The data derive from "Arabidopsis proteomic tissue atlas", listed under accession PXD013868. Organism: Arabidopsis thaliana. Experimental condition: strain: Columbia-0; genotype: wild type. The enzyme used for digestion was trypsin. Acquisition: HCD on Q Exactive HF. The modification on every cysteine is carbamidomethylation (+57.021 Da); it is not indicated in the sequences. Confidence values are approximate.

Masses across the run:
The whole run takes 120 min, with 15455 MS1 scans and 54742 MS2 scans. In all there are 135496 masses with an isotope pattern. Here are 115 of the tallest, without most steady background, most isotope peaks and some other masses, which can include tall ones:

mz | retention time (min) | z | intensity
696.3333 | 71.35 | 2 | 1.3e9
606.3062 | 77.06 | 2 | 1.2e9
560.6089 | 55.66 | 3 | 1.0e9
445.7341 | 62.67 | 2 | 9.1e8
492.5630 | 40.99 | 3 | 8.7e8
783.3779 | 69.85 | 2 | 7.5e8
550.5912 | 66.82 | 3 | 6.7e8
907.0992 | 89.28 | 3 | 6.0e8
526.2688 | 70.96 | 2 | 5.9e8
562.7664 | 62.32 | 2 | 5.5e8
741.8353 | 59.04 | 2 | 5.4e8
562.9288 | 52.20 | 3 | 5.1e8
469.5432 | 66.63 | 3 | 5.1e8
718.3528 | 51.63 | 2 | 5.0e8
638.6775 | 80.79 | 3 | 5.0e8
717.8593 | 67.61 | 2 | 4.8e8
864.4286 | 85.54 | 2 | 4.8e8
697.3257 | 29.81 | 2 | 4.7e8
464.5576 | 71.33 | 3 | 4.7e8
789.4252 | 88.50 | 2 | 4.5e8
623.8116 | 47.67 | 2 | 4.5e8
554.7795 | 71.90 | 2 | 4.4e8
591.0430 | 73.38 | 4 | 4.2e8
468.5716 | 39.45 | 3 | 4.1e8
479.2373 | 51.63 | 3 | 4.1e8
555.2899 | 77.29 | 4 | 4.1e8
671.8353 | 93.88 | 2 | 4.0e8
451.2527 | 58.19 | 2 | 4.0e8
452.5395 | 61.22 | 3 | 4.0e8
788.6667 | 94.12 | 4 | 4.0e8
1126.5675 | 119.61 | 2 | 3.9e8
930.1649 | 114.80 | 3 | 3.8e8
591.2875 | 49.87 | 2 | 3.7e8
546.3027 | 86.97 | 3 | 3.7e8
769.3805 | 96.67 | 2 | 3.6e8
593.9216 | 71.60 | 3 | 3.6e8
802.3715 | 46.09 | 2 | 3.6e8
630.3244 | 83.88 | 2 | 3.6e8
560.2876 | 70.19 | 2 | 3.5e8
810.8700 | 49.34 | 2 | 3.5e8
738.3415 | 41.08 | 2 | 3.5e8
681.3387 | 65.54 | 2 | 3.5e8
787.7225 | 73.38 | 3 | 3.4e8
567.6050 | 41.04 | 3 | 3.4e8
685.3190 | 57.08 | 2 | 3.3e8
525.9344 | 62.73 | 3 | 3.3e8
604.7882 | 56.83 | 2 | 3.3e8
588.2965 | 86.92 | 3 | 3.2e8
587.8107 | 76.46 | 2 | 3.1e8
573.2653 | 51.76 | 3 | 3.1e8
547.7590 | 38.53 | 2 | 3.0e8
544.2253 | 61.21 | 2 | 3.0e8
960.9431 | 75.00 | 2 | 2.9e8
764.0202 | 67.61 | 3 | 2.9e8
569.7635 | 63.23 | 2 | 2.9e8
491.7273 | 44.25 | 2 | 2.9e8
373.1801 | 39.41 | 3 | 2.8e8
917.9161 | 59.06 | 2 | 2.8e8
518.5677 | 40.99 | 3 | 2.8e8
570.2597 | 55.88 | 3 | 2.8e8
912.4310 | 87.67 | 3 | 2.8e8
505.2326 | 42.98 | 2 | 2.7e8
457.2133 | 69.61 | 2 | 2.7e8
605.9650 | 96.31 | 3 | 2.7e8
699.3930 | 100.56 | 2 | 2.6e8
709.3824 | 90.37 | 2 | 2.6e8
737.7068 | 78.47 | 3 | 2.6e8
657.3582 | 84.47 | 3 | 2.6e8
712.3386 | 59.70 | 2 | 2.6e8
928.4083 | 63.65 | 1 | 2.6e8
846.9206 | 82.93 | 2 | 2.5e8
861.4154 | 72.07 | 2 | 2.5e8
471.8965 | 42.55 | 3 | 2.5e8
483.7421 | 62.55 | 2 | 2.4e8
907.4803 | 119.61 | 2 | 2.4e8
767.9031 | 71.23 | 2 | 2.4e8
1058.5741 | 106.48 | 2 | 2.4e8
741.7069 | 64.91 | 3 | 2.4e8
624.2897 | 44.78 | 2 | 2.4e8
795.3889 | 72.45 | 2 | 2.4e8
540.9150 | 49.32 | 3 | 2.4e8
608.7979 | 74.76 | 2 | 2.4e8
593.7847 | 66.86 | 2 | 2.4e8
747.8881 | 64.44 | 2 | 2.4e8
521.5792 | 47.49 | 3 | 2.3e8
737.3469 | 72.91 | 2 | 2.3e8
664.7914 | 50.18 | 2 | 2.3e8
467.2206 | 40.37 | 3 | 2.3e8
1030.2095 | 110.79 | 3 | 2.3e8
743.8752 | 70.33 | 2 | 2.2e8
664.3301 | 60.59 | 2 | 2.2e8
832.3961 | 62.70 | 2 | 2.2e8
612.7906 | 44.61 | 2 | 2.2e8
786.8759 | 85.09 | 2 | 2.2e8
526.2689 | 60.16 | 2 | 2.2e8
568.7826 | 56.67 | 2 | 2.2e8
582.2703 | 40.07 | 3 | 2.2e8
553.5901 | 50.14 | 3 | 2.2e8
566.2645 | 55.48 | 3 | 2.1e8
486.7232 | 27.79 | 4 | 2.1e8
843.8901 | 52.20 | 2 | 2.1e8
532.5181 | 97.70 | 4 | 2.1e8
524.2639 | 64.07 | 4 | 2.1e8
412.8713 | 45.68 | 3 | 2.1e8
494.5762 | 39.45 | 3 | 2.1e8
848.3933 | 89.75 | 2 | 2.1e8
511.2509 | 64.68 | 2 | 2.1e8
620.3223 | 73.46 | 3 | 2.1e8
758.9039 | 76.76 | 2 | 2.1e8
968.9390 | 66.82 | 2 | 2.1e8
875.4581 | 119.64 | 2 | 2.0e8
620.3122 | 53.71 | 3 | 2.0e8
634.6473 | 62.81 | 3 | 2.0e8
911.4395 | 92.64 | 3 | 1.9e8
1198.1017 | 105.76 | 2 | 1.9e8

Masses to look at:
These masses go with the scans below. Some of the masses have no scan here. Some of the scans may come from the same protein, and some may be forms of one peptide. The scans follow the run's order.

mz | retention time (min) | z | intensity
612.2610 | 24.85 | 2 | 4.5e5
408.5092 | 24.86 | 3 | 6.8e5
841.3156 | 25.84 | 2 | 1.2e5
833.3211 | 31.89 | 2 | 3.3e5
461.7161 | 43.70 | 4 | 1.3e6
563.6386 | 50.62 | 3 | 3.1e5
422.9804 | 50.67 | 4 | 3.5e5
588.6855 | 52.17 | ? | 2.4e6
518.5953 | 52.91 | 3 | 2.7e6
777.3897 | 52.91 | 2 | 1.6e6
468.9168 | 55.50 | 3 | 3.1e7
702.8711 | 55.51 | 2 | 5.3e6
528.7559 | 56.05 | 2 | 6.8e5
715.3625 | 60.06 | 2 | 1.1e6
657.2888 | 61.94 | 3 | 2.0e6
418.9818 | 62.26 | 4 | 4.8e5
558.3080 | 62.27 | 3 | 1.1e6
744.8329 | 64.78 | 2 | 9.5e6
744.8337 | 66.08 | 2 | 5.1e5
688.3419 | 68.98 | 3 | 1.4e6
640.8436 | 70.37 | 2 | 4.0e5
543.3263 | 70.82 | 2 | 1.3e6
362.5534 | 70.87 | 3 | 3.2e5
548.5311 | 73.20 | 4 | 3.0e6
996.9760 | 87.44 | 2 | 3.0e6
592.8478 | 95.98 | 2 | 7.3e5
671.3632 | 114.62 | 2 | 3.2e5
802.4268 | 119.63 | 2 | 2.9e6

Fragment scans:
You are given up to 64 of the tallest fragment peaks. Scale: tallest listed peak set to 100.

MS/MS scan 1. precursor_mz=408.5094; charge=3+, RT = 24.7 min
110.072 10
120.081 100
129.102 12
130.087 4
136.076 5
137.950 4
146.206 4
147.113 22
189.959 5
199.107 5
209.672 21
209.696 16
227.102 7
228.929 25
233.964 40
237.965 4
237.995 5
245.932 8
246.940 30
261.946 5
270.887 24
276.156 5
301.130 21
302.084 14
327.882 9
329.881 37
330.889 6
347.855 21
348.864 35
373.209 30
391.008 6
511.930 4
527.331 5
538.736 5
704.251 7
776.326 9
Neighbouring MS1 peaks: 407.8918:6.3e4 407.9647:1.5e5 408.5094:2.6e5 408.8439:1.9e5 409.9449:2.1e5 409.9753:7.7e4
Possible identities:
1. FYHQCDPEK: 99%
Assigned peaks:
- H immonium, 110.07
- F immonium, 120.08
- y1-H2O, 129.10
- y1-NH3, 130.09
- Y immonium, 136.08
- y1, 147.11
- y2, 276.16
- y3, 373.21
- y6, 776.33

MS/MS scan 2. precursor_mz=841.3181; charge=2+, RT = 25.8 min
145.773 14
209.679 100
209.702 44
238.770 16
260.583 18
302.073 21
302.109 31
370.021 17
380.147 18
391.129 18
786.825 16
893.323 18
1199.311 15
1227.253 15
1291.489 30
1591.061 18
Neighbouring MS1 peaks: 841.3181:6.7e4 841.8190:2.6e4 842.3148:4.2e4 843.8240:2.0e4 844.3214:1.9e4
Possible identities:
1. M(ox)DQPEATPGCEDCR: 60%
Assigned peaks:
- b3, 391.13
- y7, 893.32
- y11, 1291.49

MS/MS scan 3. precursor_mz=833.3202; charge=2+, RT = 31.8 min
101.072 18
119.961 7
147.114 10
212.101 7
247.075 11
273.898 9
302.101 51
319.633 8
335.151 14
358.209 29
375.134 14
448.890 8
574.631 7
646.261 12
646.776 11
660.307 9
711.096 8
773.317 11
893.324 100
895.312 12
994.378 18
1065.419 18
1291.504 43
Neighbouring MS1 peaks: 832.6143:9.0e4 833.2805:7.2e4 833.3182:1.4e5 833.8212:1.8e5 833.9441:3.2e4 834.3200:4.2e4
Possible identities:
1. MDQPEATPGCEDCR: 90%
Assigned peaks:
- Q immonium, 101.07
- b2, 247.08
- y2, 335.15
- b3, 375.13
- y11(2+), 646.26
- b7, 773.32
- y7, 893.32
- y8, 994.38
- y9, 1065.42
- y11, 1291.50

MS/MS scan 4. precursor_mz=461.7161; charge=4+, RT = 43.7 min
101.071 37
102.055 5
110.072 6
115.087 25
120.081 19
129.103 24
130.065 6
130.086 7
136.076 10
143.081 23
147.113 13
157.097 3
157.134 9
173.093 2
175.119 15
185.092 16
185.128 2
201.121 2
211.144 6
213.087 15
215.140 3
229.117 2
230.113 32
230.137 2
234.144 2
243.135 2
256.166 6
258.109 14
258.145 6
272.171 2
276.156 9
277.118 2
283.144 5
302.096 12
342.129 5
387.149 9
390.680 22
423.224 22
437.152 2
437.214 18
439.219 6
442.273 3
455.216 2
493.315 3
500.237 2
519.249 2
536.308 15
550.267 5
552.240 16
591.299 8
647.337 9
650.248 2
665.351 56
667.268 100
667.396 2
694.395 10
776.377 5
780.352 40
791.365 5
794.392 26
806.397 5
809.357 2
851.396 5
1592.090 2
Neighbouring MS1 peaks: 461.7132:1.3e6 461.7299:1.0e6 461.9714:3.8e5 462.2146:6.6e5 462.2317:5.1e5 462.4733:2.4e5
Possible identities: none found

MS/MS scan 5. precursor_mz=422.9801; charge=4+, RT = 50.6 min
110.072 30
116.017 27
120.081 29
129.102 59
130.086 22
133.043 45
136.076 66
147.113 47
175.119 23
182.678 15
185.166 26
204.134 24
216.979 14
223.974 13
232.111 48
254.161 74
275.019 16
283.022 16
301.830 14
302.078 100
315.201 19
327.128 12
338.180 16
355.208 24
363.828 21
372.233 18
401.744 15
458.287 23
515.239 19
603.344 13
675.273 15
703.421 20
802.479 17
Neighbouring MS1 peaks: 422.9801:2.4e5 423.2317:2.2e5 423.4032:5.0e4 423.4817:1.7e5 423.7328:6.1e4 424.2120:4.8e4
Possible identities:
1. RPTCCVLVM(ox)LKPAK: 99%
Assigned peaks:
- y1-H2O, 129.10
- y1-NH3, 130.09
- C(cam) immonium, 133.04
- y1, 147.11
- b2, 254.16
- y3, 315.20
- b3-NH3, 338.18
- b3, 355.21
- y7(2+), 401.74
- y8(2+), 458.29
- b4, 515.24
- b5, 675.27
- y6, 703.42
- y7, 802.48

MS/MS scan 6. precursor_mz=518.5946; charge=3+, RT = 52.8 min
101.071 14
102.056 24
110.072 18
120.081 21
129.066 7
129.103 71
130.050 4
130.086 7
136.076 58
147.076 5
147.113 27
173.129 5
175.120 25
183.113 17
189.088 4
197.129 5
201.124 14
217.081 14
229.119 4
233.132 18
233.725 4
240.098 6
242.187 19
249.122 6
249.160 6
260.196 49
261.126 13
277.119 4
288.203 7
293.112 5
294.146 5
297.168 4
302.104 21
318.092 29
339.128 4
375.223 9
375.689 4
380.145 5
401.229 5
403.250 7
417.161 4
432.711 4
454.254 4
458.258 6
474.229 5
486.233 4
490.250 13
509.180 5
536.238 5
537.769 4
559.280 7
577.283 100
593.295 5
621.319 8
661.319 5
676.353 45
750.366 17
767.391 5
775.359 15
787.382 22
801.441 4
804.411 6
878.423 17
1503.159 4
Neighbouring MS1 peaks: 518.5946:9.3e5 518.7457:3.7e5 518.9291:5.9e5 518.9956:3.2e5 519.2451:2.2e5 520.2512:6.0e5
Possible identities:
1. LKTDYEQVSDDIK: 99%
Assigned peaks:
- Q immonium, 101.07
- E immonium, 102.06
- y1-H2O, 129.10
- y1-NH3, 130.09
- Y immonium, 136.08
- y1, 147.11
- int TD-CO, 189.09
- int DI-CO, 201.12
- int TD, 217.08
- int DI, 229.12
- b2, 242.19
- y2, 260.20
- int YE, 293.11
- int SDD, 318.09
- y3, 375.22
- b6(2+), 375.69
- int TDY, 380.15
- int VSDD, 417.16
- b4, 458.26
- y4, 490.25
- y5-H2O, 559.28
- y5, 577.28
- b5, 621.32
- y6, 676.35
- b6, 750.37
- y7-NH3, 787.38
- y7, 804.41
- b7, 878.42

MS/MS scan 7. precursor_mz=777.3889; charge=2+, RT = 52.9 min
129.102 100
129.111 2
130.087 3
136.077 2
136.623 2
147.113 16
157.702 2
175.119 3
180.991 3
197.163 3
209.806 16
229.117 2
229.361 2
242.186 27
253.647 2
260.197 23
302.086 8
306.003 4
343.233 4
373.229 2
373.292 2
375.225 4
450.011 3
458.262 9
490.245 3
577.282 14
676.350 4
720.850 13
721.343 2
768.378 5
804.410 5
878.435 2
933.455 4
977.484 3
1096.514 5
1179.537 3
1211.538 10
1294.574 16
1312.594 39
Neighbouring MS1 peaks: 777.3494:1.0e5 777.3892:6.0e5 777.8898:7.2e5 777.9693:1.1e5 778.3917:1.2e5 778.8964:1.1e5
Same neutral mass as scan 6, at another charge and at about the same time. Shared peaks include that scan's b7, y1, y2, y3, y4, y5, y6 and y7.
Possible identities:
1. LKTDYEQVSDDIK: 99%
Assigned peaks:
- y1-H2O, 129.10
- y1-NH3, 130.09
- Y immonium, 136.08
- y1, 147.11
- int DI, 229.12
- b2, 242.19
- y2, 260.20
- b3, 343.23
- y3, 375.23
- b4, 458.26
- y4, 490.25
- y5, 577.28
- y6, 676.35
- y12(2+), 720.85
- prec-H2O(2+), 768.38
- y7, 804.41
- b7, 878.44
- y8, 933.46
- b8, 977.48
- y9, 1096.51
- b10, 1179.54
- y10, 1211.54
- b11, 1294.57
- y11, 1312.59

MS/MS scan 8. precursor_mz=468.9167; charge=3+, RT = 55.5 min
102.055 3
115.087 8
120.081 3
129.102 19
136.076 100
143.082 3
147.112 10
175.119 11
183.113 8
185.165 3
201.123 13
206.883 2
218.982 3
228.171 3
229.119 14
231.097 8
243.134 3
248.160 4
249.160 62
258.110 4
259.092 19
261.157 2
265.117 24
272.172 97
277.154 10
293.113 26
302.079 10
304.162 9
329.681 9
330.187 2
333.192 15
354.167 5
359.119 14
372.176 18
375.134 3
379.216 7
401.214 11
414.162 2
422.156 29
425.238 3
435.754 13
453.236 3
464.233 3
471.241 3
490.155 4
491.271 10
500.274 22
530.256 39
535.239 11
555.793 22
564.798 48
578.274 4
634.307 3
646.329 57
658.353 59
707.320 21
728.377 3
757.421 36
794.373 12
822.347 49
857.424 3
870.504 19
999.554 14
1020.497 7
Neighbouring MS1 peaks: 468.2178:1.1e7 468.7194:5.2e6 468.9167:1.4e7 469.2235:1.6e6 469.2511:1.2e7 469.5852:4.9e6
Possible identities:
1. LYEELVKEEPR: 99%
Assigned peaks:
- E immonium, 102.06
- Y immonium, 136.08
- y1, 175.12
- int VK, 228.17
- int EE-CO, 231.10
- int EL, 243.13
- a2, 249.16
- int EE, 259.09
- int YE-CO, 265.12
- y2, 272.17
- b2, 277.15
- int YE, 293.11
- y5(2+), 329.68
- int EEL-H2O, 354.17
- int EEL, 372.18
- y6(2+), 379.22
- y3, 401.21
- int YEE, 422.16
- y7(2+), 435.75
- y8-H2O(2+), 491.27
- y8(2+), 500.27
- y4, 530.26
- b4, 535.24
- y9-H2O(2+), 555.79
- y9(2+), 564.80
- y10(2+), 646.33
- y5, 658.35
- y6, 757.42
- y7, 870.50
- y8, 999.55
Likely co-fragmented peptide: IDENMWK, 2+, precursor 468.22. Ions: y1 147.11, b2 229.12, y2 333.19, y3 464.23, y4 578.27, y5 707.32, y6 822.35

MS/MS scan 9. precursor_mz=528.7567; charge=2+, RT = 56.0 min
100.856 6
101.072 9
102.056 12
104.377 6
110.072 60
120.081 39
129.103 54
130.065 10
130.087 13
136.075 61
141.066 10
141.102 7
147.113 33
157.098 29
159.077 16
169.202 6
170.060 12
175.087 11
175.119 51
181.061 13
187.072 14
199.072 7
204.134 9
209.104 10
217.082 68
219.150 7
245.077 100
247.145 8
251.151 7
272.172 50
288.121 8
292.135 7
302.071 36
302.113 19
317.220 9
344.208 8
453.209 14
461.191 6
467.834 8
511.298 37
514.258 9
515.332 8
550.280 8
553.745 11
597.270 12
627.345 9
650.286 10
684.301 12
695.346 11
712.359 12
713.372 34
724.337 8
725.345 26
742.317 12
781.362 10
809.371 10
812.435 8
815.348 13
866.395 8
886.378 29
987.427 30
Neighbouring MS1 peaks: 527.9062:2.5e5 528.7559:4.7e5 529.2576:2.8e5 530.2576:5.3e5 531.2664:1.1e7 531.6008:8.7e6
Possible identities: no peptide assigned

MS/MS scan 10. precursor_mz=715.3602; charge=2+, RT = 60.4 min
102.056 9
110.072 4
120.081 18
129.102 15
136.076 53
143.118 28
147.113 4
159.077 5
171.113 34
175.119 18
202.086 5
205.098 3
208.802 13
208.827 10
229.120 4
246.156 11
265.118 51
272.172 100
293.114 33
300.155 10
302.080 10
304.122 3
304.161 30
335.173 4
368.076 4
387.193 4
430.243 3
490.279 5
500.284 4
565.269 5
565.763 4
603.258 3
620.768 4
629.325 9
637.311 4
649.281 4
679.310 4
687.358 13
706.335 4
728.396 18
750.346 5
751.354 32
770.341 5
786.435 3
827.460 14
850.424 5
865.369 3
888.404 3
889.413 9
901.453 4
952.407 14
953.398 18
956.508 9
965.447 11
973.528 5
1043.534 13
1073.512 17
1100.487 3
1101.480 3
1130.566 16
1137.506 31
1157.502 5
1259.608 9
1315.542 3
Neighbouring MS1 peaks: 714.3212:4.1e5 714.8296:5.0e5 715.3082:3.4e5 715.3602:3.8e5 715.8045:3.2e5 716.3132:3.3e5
Possible identities:
1. AVESSEVVEIDPR: 99%
Assigned peaks:
- E immonium, 102.06
- a2, 143.12
- b2, 171.11
- y1, 175.12
- y2, 272.17
- b3, 300.16
- b4, 387.19
- y4, 500.28
- b6, 603.26
- y5, 629.33
- y6, 728.40
- y7, 827.46
- y8, 956.51
- b10, 1043.53
- y10, 1130.57
- y11, 1259.61
Likely co-fragmented peptide: YEGDDVNM(ox)MLAR, 2+, precursor 715.31. Ions: y2 246.16, b2 293.11, y4 490.28, y5 637.31, y6 751.35, y7 850.42, y10 1137.51

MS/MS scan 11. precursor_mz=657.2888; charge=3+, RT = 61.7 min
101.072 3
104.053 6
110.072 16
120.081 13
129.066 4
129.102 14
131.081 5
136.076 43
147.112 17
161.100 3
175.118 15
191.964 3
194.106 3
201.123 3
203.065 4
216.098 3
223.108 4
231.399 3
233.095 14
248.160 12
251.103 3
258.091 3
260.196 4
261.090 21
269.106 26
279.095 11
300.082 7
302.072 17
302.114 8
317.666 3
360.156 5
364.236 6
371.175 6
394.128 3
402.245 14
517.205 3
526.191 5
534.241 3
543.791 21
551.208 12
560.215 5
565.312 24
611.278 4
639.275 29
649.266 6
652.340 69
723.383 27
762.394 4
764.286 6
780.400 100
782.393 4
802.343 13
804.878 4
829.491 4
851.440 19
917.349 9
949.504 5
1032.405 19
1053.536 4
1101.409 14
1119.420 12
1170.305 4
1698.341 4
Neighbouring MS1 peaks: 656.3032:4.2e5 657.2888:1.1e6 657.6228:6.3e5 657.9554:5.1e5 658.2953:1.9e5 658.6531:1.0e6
Possible identities:
1. MHPCLYDDSAGASYNLR: 99%
Assigned peaks:
- int AG-CO, 101.07
- M immonium, 104.05
- H immonium, 110.07
- int AG, 129.07
- Y immonium, 136.08
- y1, 175.12
- int DS, 203.07
- int SAG, 216.10
- int SY-CO, 223.11
- int SY, 251.10
- int PC, 258.09
- b2, 269.11
- int YD, 279.10
- y5-H2O(2+), 317.67
- int PCL, 371.18
- int YDD, 394.13
- y3, 402.25
- b4, 526.19
- int PCLY, 534.24
- b9-H2O(2+), 551.21
- b9(2+), 560.22
- y4, 565.31
- a5, 611.28
- b5, 639.28
- int PCLYD, 649.27
- y5, 652.34
- y6, 723.38
- y7-H2O, 762.39
- y7, 780.40
- b6, 802.34
- y8, 851.44
- b7, 917.35
- b8, 1032.41
- b9-H2O, 1101.41
- b9, 1119.42

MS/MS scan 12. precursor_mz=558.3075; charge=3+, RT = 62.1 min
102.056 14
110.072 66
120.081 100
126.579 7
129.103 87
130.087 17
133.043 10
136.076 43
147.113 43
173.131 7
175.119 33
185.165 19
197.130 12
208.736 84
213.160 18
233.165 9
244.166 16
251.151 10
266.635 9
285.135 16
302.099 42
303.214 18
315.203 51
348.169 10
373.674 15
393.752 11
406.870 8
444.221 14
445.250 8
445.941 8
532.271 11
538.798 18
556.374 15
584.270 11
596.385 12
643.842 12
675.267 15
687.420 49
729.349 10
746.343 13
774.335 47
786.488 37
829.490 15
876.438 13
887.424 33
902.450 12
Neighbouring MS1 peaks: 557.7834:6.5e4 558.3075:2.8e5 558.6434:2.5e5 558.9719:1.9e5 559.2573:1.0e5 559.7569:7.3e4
Compared with scan 5, the neutral mass is about 15.99 Da lighter. The peaks in common include that scan's b5, y1 and y3. Moved by the same mass, divided by the ion's charge: scan 5's y6 to 687.42, y7 to 786.49, y7(2+) to 393.75.
Possible identities:
1. RPTCCVLVMLKPAK: 99%
Assigned peaks:
- y1-H2O, 129.10
- y1-NH3, 130.09
- C(cam) immonium, 133.04
- y1, 147.11
- y3, 315.20
- y7(2+), 393.75
- b7(2+), 444.22
- y5, 556.37
- b5, 675.27
- y6, 687.42
- a6, 746.34
- b6, 774.34
- y7, 786.49
- b7, 887.42

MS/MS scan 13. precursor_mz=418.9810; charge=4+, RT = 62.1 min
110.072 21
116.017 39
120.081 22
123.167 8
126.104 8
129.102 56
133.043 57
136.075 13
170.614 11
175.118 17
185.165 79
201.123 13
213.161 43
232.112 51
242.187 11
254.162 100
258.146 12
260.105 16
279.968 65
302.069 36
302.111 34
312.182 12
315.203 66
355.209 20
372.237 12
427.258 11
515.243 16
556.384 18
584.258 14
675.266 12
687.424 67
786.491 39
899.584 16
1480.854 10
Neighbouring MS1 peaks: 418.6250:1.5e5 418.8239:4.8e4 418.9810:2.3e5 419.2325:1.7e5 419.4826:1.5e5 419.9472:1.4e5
The same neutral mass as scan 12, in a different charge state and at about the same time. Shared peaks include scan 12's b5, y3, y5, y6 and y7.
Possible identities:
1. RPTCCVLVMLKPAK: 99%
Assigned peaks:
- y1-H2O, 129.10
- C(cam) immonium, 133.04
- y2-NH3, 201.12
- b2, 254.16
- y3, 315.20
- b3, 355.21
- b4, 515.24
- y5, 556.38
- b5, 675.27
- y6, 687.42
- y7, 786.49
- y8, 899.58

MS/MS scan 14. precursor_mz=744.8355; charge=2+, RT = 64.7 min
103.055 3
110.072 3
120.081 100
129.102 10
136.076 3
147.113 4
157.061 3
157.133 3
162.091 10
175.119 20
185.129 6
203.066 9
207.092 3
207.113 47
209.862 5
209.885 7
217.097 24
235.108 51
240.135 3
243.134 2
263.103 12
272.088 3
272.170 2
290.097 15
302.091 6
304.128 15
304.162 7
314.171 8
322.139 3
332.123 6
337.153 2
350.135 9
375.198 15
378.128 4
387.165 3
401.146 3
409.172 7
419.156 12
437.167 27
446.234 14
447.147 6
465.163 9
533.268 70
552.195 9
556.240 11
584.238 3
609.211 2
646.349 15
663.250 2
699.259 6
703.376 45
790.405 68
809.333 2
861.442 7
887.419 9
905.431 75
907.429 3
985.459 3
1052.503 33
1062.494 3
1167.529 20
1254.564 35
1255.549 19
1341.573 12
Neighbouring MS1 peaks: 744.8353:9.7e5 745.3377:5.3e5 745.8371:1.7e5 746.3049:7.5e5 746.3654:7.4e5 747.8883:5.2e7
Possible identities:
1. FSSDFDSGISAAER: 99%
Assigned peaks:
- F immonium, 120.08
- y1, 175.12
- int SD, 203.07
- a2, 207.11
- b2-H2O, 217.10
- b2, 235.11
- int DF, 263.10
- int SSD-H2O, 272.09
- int SSD, 290.10
- b3-H2O, 304.13
- y2, 304.16
- b3, 322.14
- int SDF-H2O, 332.12
- int SDF, 350.14
- y3, 375.20
- int DFD, 378.13
- a4, 409.17
- b4-H2O, 419.16
- b4, 437.17
- y4, 446.23
- int SDFD, 465.16
- y5, 533.27
- a5, 556.24
- b5, 584.24
- y6, 646.35
- b6, 699.26
- y7, 703.38
- y8, 790.41
- y9-H2O, 887.42
- y9, 905.43
- y10, 1052.50
- y11, 1167.53
- y12, 1254.56

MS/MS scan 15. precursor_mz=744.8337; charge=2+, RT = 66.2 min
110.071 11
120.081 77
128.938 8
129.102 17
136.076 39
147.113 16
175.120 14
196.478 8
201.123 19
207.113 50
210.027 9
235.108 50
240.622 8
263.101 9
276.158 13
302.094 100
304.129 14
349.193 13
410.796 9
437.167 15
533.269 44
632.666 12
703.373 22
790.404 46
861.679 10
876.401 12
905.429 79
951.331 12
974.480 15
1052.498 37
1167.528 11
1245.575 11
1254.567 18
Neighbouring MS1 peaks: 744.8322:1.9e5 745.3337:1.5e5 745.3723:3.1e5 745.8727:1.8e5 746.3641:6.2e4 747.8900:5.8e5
Same precursor as scan 14, but 2 min later. Recurring here: that scan's y1, y5, y7, y8, y9, y10, y11 and y12.
Possible identities:
1. FSSDFDSGISAAER: 99%
Assigned peaks:
- F immonium, 120.08
- y1, 175.12
- int IS, 201.12
- a2, 207.11
- b2, 235.11
- int DF, 263.10
- b3-H2O, 304.13
- b4, 437.17
- y5, 533.27
- y7, 703.37
- y8, 790.40
- y9, 905.43
- y10, 1052.50
- y11, 1167.53
- y12, 1254.57

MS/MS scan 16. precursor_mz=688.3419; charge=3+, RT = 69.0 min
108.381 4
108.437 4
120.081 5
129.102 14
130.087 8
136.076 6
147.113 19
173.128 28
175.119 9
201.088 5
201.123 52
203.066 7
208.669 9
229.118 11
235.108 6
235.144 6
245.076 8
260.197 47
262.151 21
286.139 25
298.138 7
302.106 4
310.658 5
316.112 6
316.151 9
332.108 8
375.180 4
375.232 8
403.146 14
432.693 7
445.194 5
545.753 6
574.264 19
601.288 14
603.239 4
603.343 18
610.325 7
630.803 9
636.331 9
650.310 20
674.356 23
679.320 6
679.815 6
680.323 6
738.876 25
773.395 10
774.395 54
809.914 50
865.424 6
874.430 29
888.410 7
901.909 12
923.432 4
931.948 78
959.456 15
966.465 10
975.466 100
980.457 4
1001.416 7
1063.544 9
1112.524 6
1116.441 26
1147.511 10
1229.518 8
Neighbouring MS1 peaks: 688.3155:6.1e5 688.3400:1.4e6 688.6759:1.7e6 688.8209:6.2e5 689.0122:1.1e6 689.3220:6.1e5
Possible identities:
1. ISDEAAEQRPTFDVESLR: 99%
Assigned peaks:
- F immonium, 120.08
- a2, 173.13
- y1, 175.12
- int EA, 201.09
- b2, 201.12
- int SD, 203.07
- int VE, 229.12
- int DE, 245.08
- b3-H2O, 298.14
- int DEA, 316.11
- b3, 316.15
- int SDE, 332.11
- y3, 375.23
- int SDEA, 403.15
- b4, 445.19
- y5, 603.34
- y10(2+), 610.33
- y11(2+), 674.36
- y12(2+), 738.88
- y13(2+), 774.40
- y14(2+), 809.91
- y15(2+), 874.43
- b16(2+), 888.41
- y16-NH3(2+), 923.43
- y16(2+), 931.95
- y17-H2O(2+), 966.47
- y17(2+), 975.47
- y9, 1063.54

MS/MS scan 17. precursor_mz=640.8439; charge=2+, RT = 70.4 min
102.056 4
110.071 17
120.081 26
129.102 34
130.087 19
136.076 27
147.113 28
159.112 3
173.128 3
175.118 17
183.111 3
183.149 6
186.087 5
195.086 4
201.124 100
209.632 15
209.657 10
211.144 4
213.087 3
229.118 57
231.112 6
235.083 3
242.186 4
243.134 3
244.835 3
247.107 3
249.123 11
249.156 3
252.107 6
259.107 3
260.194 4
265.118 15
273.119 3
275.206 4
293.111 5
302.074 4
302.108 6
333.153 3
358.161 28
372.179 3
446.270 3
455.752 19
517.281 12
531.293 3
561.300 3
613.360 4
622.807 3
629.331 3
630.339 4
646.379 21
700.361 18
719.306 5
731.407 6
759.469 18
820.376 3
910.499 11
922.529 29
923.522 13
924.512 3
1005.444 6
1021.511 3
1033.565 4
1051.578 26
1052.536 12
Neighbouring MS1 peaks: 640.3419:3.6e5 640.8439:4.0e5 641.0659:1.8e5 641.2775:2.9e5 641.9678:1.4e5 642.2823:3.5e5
Possible identities: unknown

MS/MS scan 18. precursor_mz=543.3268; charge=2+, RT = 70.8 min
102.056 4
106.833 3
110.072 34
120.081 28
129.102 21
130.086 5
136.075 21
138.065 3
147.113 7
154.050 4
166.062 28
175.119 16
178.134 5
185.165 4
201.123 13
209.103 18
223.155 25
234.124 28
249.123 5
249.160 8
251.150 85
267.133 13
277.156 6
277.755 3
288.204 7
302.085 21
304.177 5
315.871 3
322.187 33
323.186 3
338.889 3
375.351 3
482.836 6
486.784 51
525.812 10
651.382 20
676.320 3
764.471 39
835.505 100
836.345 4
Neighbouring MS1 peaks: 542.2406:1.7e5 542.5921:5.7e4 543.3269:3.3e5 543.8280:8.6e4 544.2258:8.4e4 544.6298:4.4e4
Possible identities:
1. LHALSYLIR: 99%
Assigned peaks:
- H immonium, 110.07
- Y immonium, 136.08
- y1, 175.12
- int LS, 201.12
- int HA, 209.10
- a2, 223.16
- int YL-CO, 249.16
- b2, 251.15
- int YL, 277.16
- y2, 288.20
- b3-H2O, 304.18
- b3, 322.19
- y8(2+), 486.78
- y5, 651.38
- y6, 764.47
- y7, 835.51

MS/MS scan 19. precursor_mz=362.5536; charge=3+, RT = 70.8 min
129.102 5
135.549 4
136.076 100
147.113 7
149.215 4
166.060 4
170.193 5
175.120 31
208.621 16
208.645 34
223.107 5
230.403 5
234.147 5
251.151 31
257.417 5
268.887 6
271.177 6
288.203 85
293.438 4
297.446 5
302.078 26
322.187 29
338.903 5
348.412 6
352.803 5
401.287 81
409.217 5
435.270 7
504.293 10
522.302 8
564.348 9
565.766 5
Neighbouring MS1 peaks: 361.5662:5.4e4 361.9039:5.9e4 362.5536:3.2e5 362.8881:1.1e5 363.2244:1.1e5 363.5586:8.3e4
Same neutral mass as scan 18, at another charge and at about the same time. Recurring here: that scan's b2, b3, y1 and y2.
Possible identities:
1. LHALSYLIR: 99%
Assigned peaks:
- Y immonium, 136.08
- y1, 175.12
- b2, 251.15
- y2-NH3, 271.18
- y2, 288.20
- b3, 322.19
- y3, 401.29
- int HALS, 409.22
- b4, 435.27
- b5-H2O, 504.29
- b5, 522.30
- y4, 564.35

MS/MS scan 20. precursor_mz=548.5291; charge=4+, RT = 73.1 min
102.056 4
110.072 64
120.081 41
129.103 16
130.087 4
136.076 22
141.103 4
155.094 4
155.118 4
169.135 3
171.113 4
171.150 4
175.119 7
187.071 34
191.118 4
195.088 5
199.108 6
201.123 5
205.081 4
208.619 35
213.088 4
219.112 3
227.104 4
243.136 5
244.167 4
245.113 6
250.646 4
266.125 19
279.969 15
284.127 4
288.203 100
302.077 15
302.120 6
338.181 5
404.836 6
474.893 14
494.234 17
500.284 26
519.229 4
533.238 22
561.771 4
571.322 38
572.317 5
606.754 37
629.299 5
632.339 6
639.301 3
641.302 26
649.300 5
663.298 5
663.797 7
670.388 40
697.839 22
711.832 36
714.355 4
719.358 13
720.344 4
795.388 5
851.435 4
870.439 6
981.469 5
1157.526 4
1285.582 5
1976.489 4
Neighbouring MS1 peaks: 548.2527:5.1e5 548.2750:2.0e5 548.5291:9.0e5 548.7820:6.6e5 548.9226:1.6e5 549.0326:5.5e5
Possible identities:
1. HQIDFLSSHGYHVVAPDLR: 99%
Assigned peaks:
- H immonium, 110.07
- F immonium, 120.08
- Y immonium, 136.08
- int VA, 171.11
- y1, 175.12
- int HG, 195.09
- int LS, 201.12
- int PD, 213.09
- y4(2+), 250.65
- b2, 266.13
- int APD, 284.13
- y2, 288.20
- b12(3+), 474.89
- b4, 494.23
- y4, 500.28
- b10(2+), 561.77
- y5, 571.32
- y11(2+), 632.34
- b5, 641.30
- y6, 670.39
- b12(2+), 711.83
- y13(2+), 719.36
- b11, 1285.58

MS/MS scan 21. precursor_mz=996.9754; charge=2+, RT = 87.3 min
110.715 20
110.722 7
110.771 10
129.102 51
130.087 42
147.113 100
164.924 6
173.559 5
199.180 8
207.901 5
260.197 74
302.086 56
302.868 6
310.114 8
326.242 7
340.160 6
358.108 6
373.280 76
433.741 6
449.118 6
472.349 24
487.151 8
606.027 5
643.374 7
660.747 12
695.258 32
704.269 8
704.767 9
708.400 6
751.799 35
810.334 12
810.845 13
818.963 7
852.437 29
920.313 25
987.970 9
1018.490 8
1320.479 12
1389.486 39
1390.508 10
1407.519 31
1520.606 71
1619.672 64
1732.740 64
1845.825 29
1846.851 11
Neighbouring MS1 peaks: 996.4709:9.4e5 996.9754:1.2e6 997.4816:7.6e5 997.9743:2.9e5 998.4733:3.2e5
Possible identities: unidentified

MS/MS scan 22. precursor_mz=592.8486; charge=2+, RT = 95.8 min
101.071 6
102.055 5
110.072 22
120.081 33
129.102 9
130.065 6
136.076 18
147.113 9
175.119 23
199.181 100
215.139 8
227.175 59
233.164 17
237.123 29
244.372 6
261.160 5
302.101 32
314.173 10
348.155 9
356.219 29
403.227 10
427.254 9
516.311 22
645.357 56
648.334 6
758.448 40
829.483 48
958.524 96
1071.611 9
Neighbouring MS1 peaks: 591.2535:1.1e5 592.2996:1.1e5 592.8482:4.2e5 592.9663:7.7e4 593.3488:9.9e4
Possible identities:
1. LLEAIELIDR: 99%
Assigned peaks:
- E immonium, 102.06
- y1, 175.12
- a2, 199.18
- b2, 227.18
- y5-H2O(2+), 314.17
- b3, 356.22
- y3, 403.23
- b4, 427.25
- y4, 516.31
- y5, 645.36
- y6, 758.45
- y7, 829.48
- y8, 958.52
- y9, 1071.61

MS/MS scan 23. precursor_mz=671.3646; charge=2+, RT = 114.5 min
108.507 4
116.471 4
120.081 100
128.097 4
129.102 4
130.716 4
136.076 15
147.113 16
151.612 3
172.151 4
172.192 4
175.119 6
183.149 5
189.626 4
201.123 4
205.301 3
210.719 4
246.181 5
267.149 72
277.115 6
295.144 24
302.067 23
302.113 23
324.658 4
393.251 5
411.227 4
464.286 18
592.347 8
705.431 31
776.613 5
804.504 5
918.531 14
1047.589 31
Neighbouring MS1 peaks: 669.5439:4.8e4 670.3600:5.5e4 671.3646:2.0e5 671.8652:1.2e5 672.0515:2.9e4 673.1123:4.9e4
Possible identities:
1. FFENVLQAFVK: 99%
Assigned peaks:
- F immonium, 120.08
- y1-H2O, 129.10
- y1, 147.11
- y2, 246.18
- a2, 267.15
- b2, 295.14
- y3, 393.25
- y4, 464.29
- y5, 592.35
- y6, 705.43
- y7, 804.50
- y8, 918.53
- y9, 1047.59

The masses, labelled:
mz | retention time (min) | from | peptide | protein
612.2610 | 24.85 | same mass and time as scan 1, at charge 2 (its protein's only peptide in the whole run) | FYHQCDPEK | AL7 (rests on one peptide)
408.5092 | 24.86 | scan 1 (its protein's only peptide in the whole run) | FYHQCDPEK | AL7 (rests on one peptide)
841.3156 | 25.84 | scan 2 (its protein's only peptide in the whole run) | M(ox)DQPEATPGCEDCR (uncertain) | MED12, if the peptide is right (rests on one peptide)
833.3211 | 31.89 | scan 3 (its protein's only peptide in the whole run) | MDQPEATPGCEDCR | MED12 (rests on one peptide)
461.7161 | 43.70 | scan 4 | not assigned | -
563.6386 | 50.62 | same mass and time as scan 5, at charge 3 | RPTCCVLVM(ox)LKPAK | At5g08180
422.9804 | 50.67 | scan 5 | RPTCCVLVM(ox)LKPAK | At5g08180
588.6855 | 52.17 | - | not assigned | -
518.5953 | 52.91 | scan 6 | LKTDYEQVSDDIK | At5g08180
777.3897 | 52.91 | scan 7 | LKTDYEQVSDDIK | At5g08180
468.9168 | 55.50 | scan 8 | LYEELVKEEPR | Uncharacterized protein (A0A5S9X4W7)
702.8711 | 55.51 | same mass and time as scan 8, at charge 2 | LYEELVKEEPR | Uncharacterized protein (A0A5S9X4W7)
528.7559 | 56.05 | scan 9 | not assigned | -
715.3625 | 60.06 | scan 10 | AVESSEVVEIDPR | RPN2B
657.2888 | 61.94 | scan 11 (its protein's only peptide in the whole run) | MHPCLYDDSAGASYNLR | ARID1 (rests on one peptide)
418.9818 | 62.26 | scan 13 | RPTCCVLVMLKPAK | At5g08180
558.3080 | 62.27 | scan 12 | RPTCCVLVMLKPAK | At5g08180
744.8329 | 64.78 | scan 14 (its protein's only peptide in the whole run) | FSSDFDSGISAAER | SUVH3 (rests on one peptide)
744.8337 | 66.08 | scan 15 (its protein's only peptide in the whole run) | FSSDFDSGISAAER | SUVH3 (rests on one peptide)
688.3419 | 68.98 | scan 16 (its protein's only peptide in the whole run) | ISDEAAEQRPTFDVESLR | OFUT14 (rests on one peptide)
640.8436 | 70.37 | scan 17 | not assigned | -
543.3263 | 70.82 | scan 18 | LHALSYLIR | RPN2B
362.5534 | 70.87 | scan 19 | LHALSYLIR | RPN2B
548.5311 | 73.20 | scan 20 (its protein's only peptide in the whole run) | HQIDFLSSHGYHVVAPDLR | soluble epoxide hydrolase (A0A7G2ERS0) (rests on one peptide)
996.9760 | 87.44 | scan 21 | not assigned | -
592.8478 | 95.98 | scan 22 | LLEAIELIDR | Uncharacterized protein (A0A5S9X4W7)
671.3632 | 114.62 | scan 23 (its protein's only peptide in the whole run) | FFENVLQAFVK | PEL1 (rests on one peptide)
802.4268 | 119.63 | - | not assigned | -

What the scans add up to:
- Scans 5, 6, 7, 12 and 13: 2 peptides of H/ACA ribonucleoprotein complex subunit 2-like protein (At5g08180, Q9LEY9). These scans cover residues 113-126 and 137-149 of its 156 residues.
- Scans 8 and 22: 2 peptides of Uncharacterized protein (At2g37400, A0A5S9X4W7). These scans cover residues 146-155 and 261-271 of its 333 residues.
- Scans 10, 18 and 19: 2 peptides of 26S proteasome non-ATPase regulatory subunit 1 homolog B (RPN2B, Q9MAT0). These scans cover residues 25-33 and 121-133 of its 1001 residues.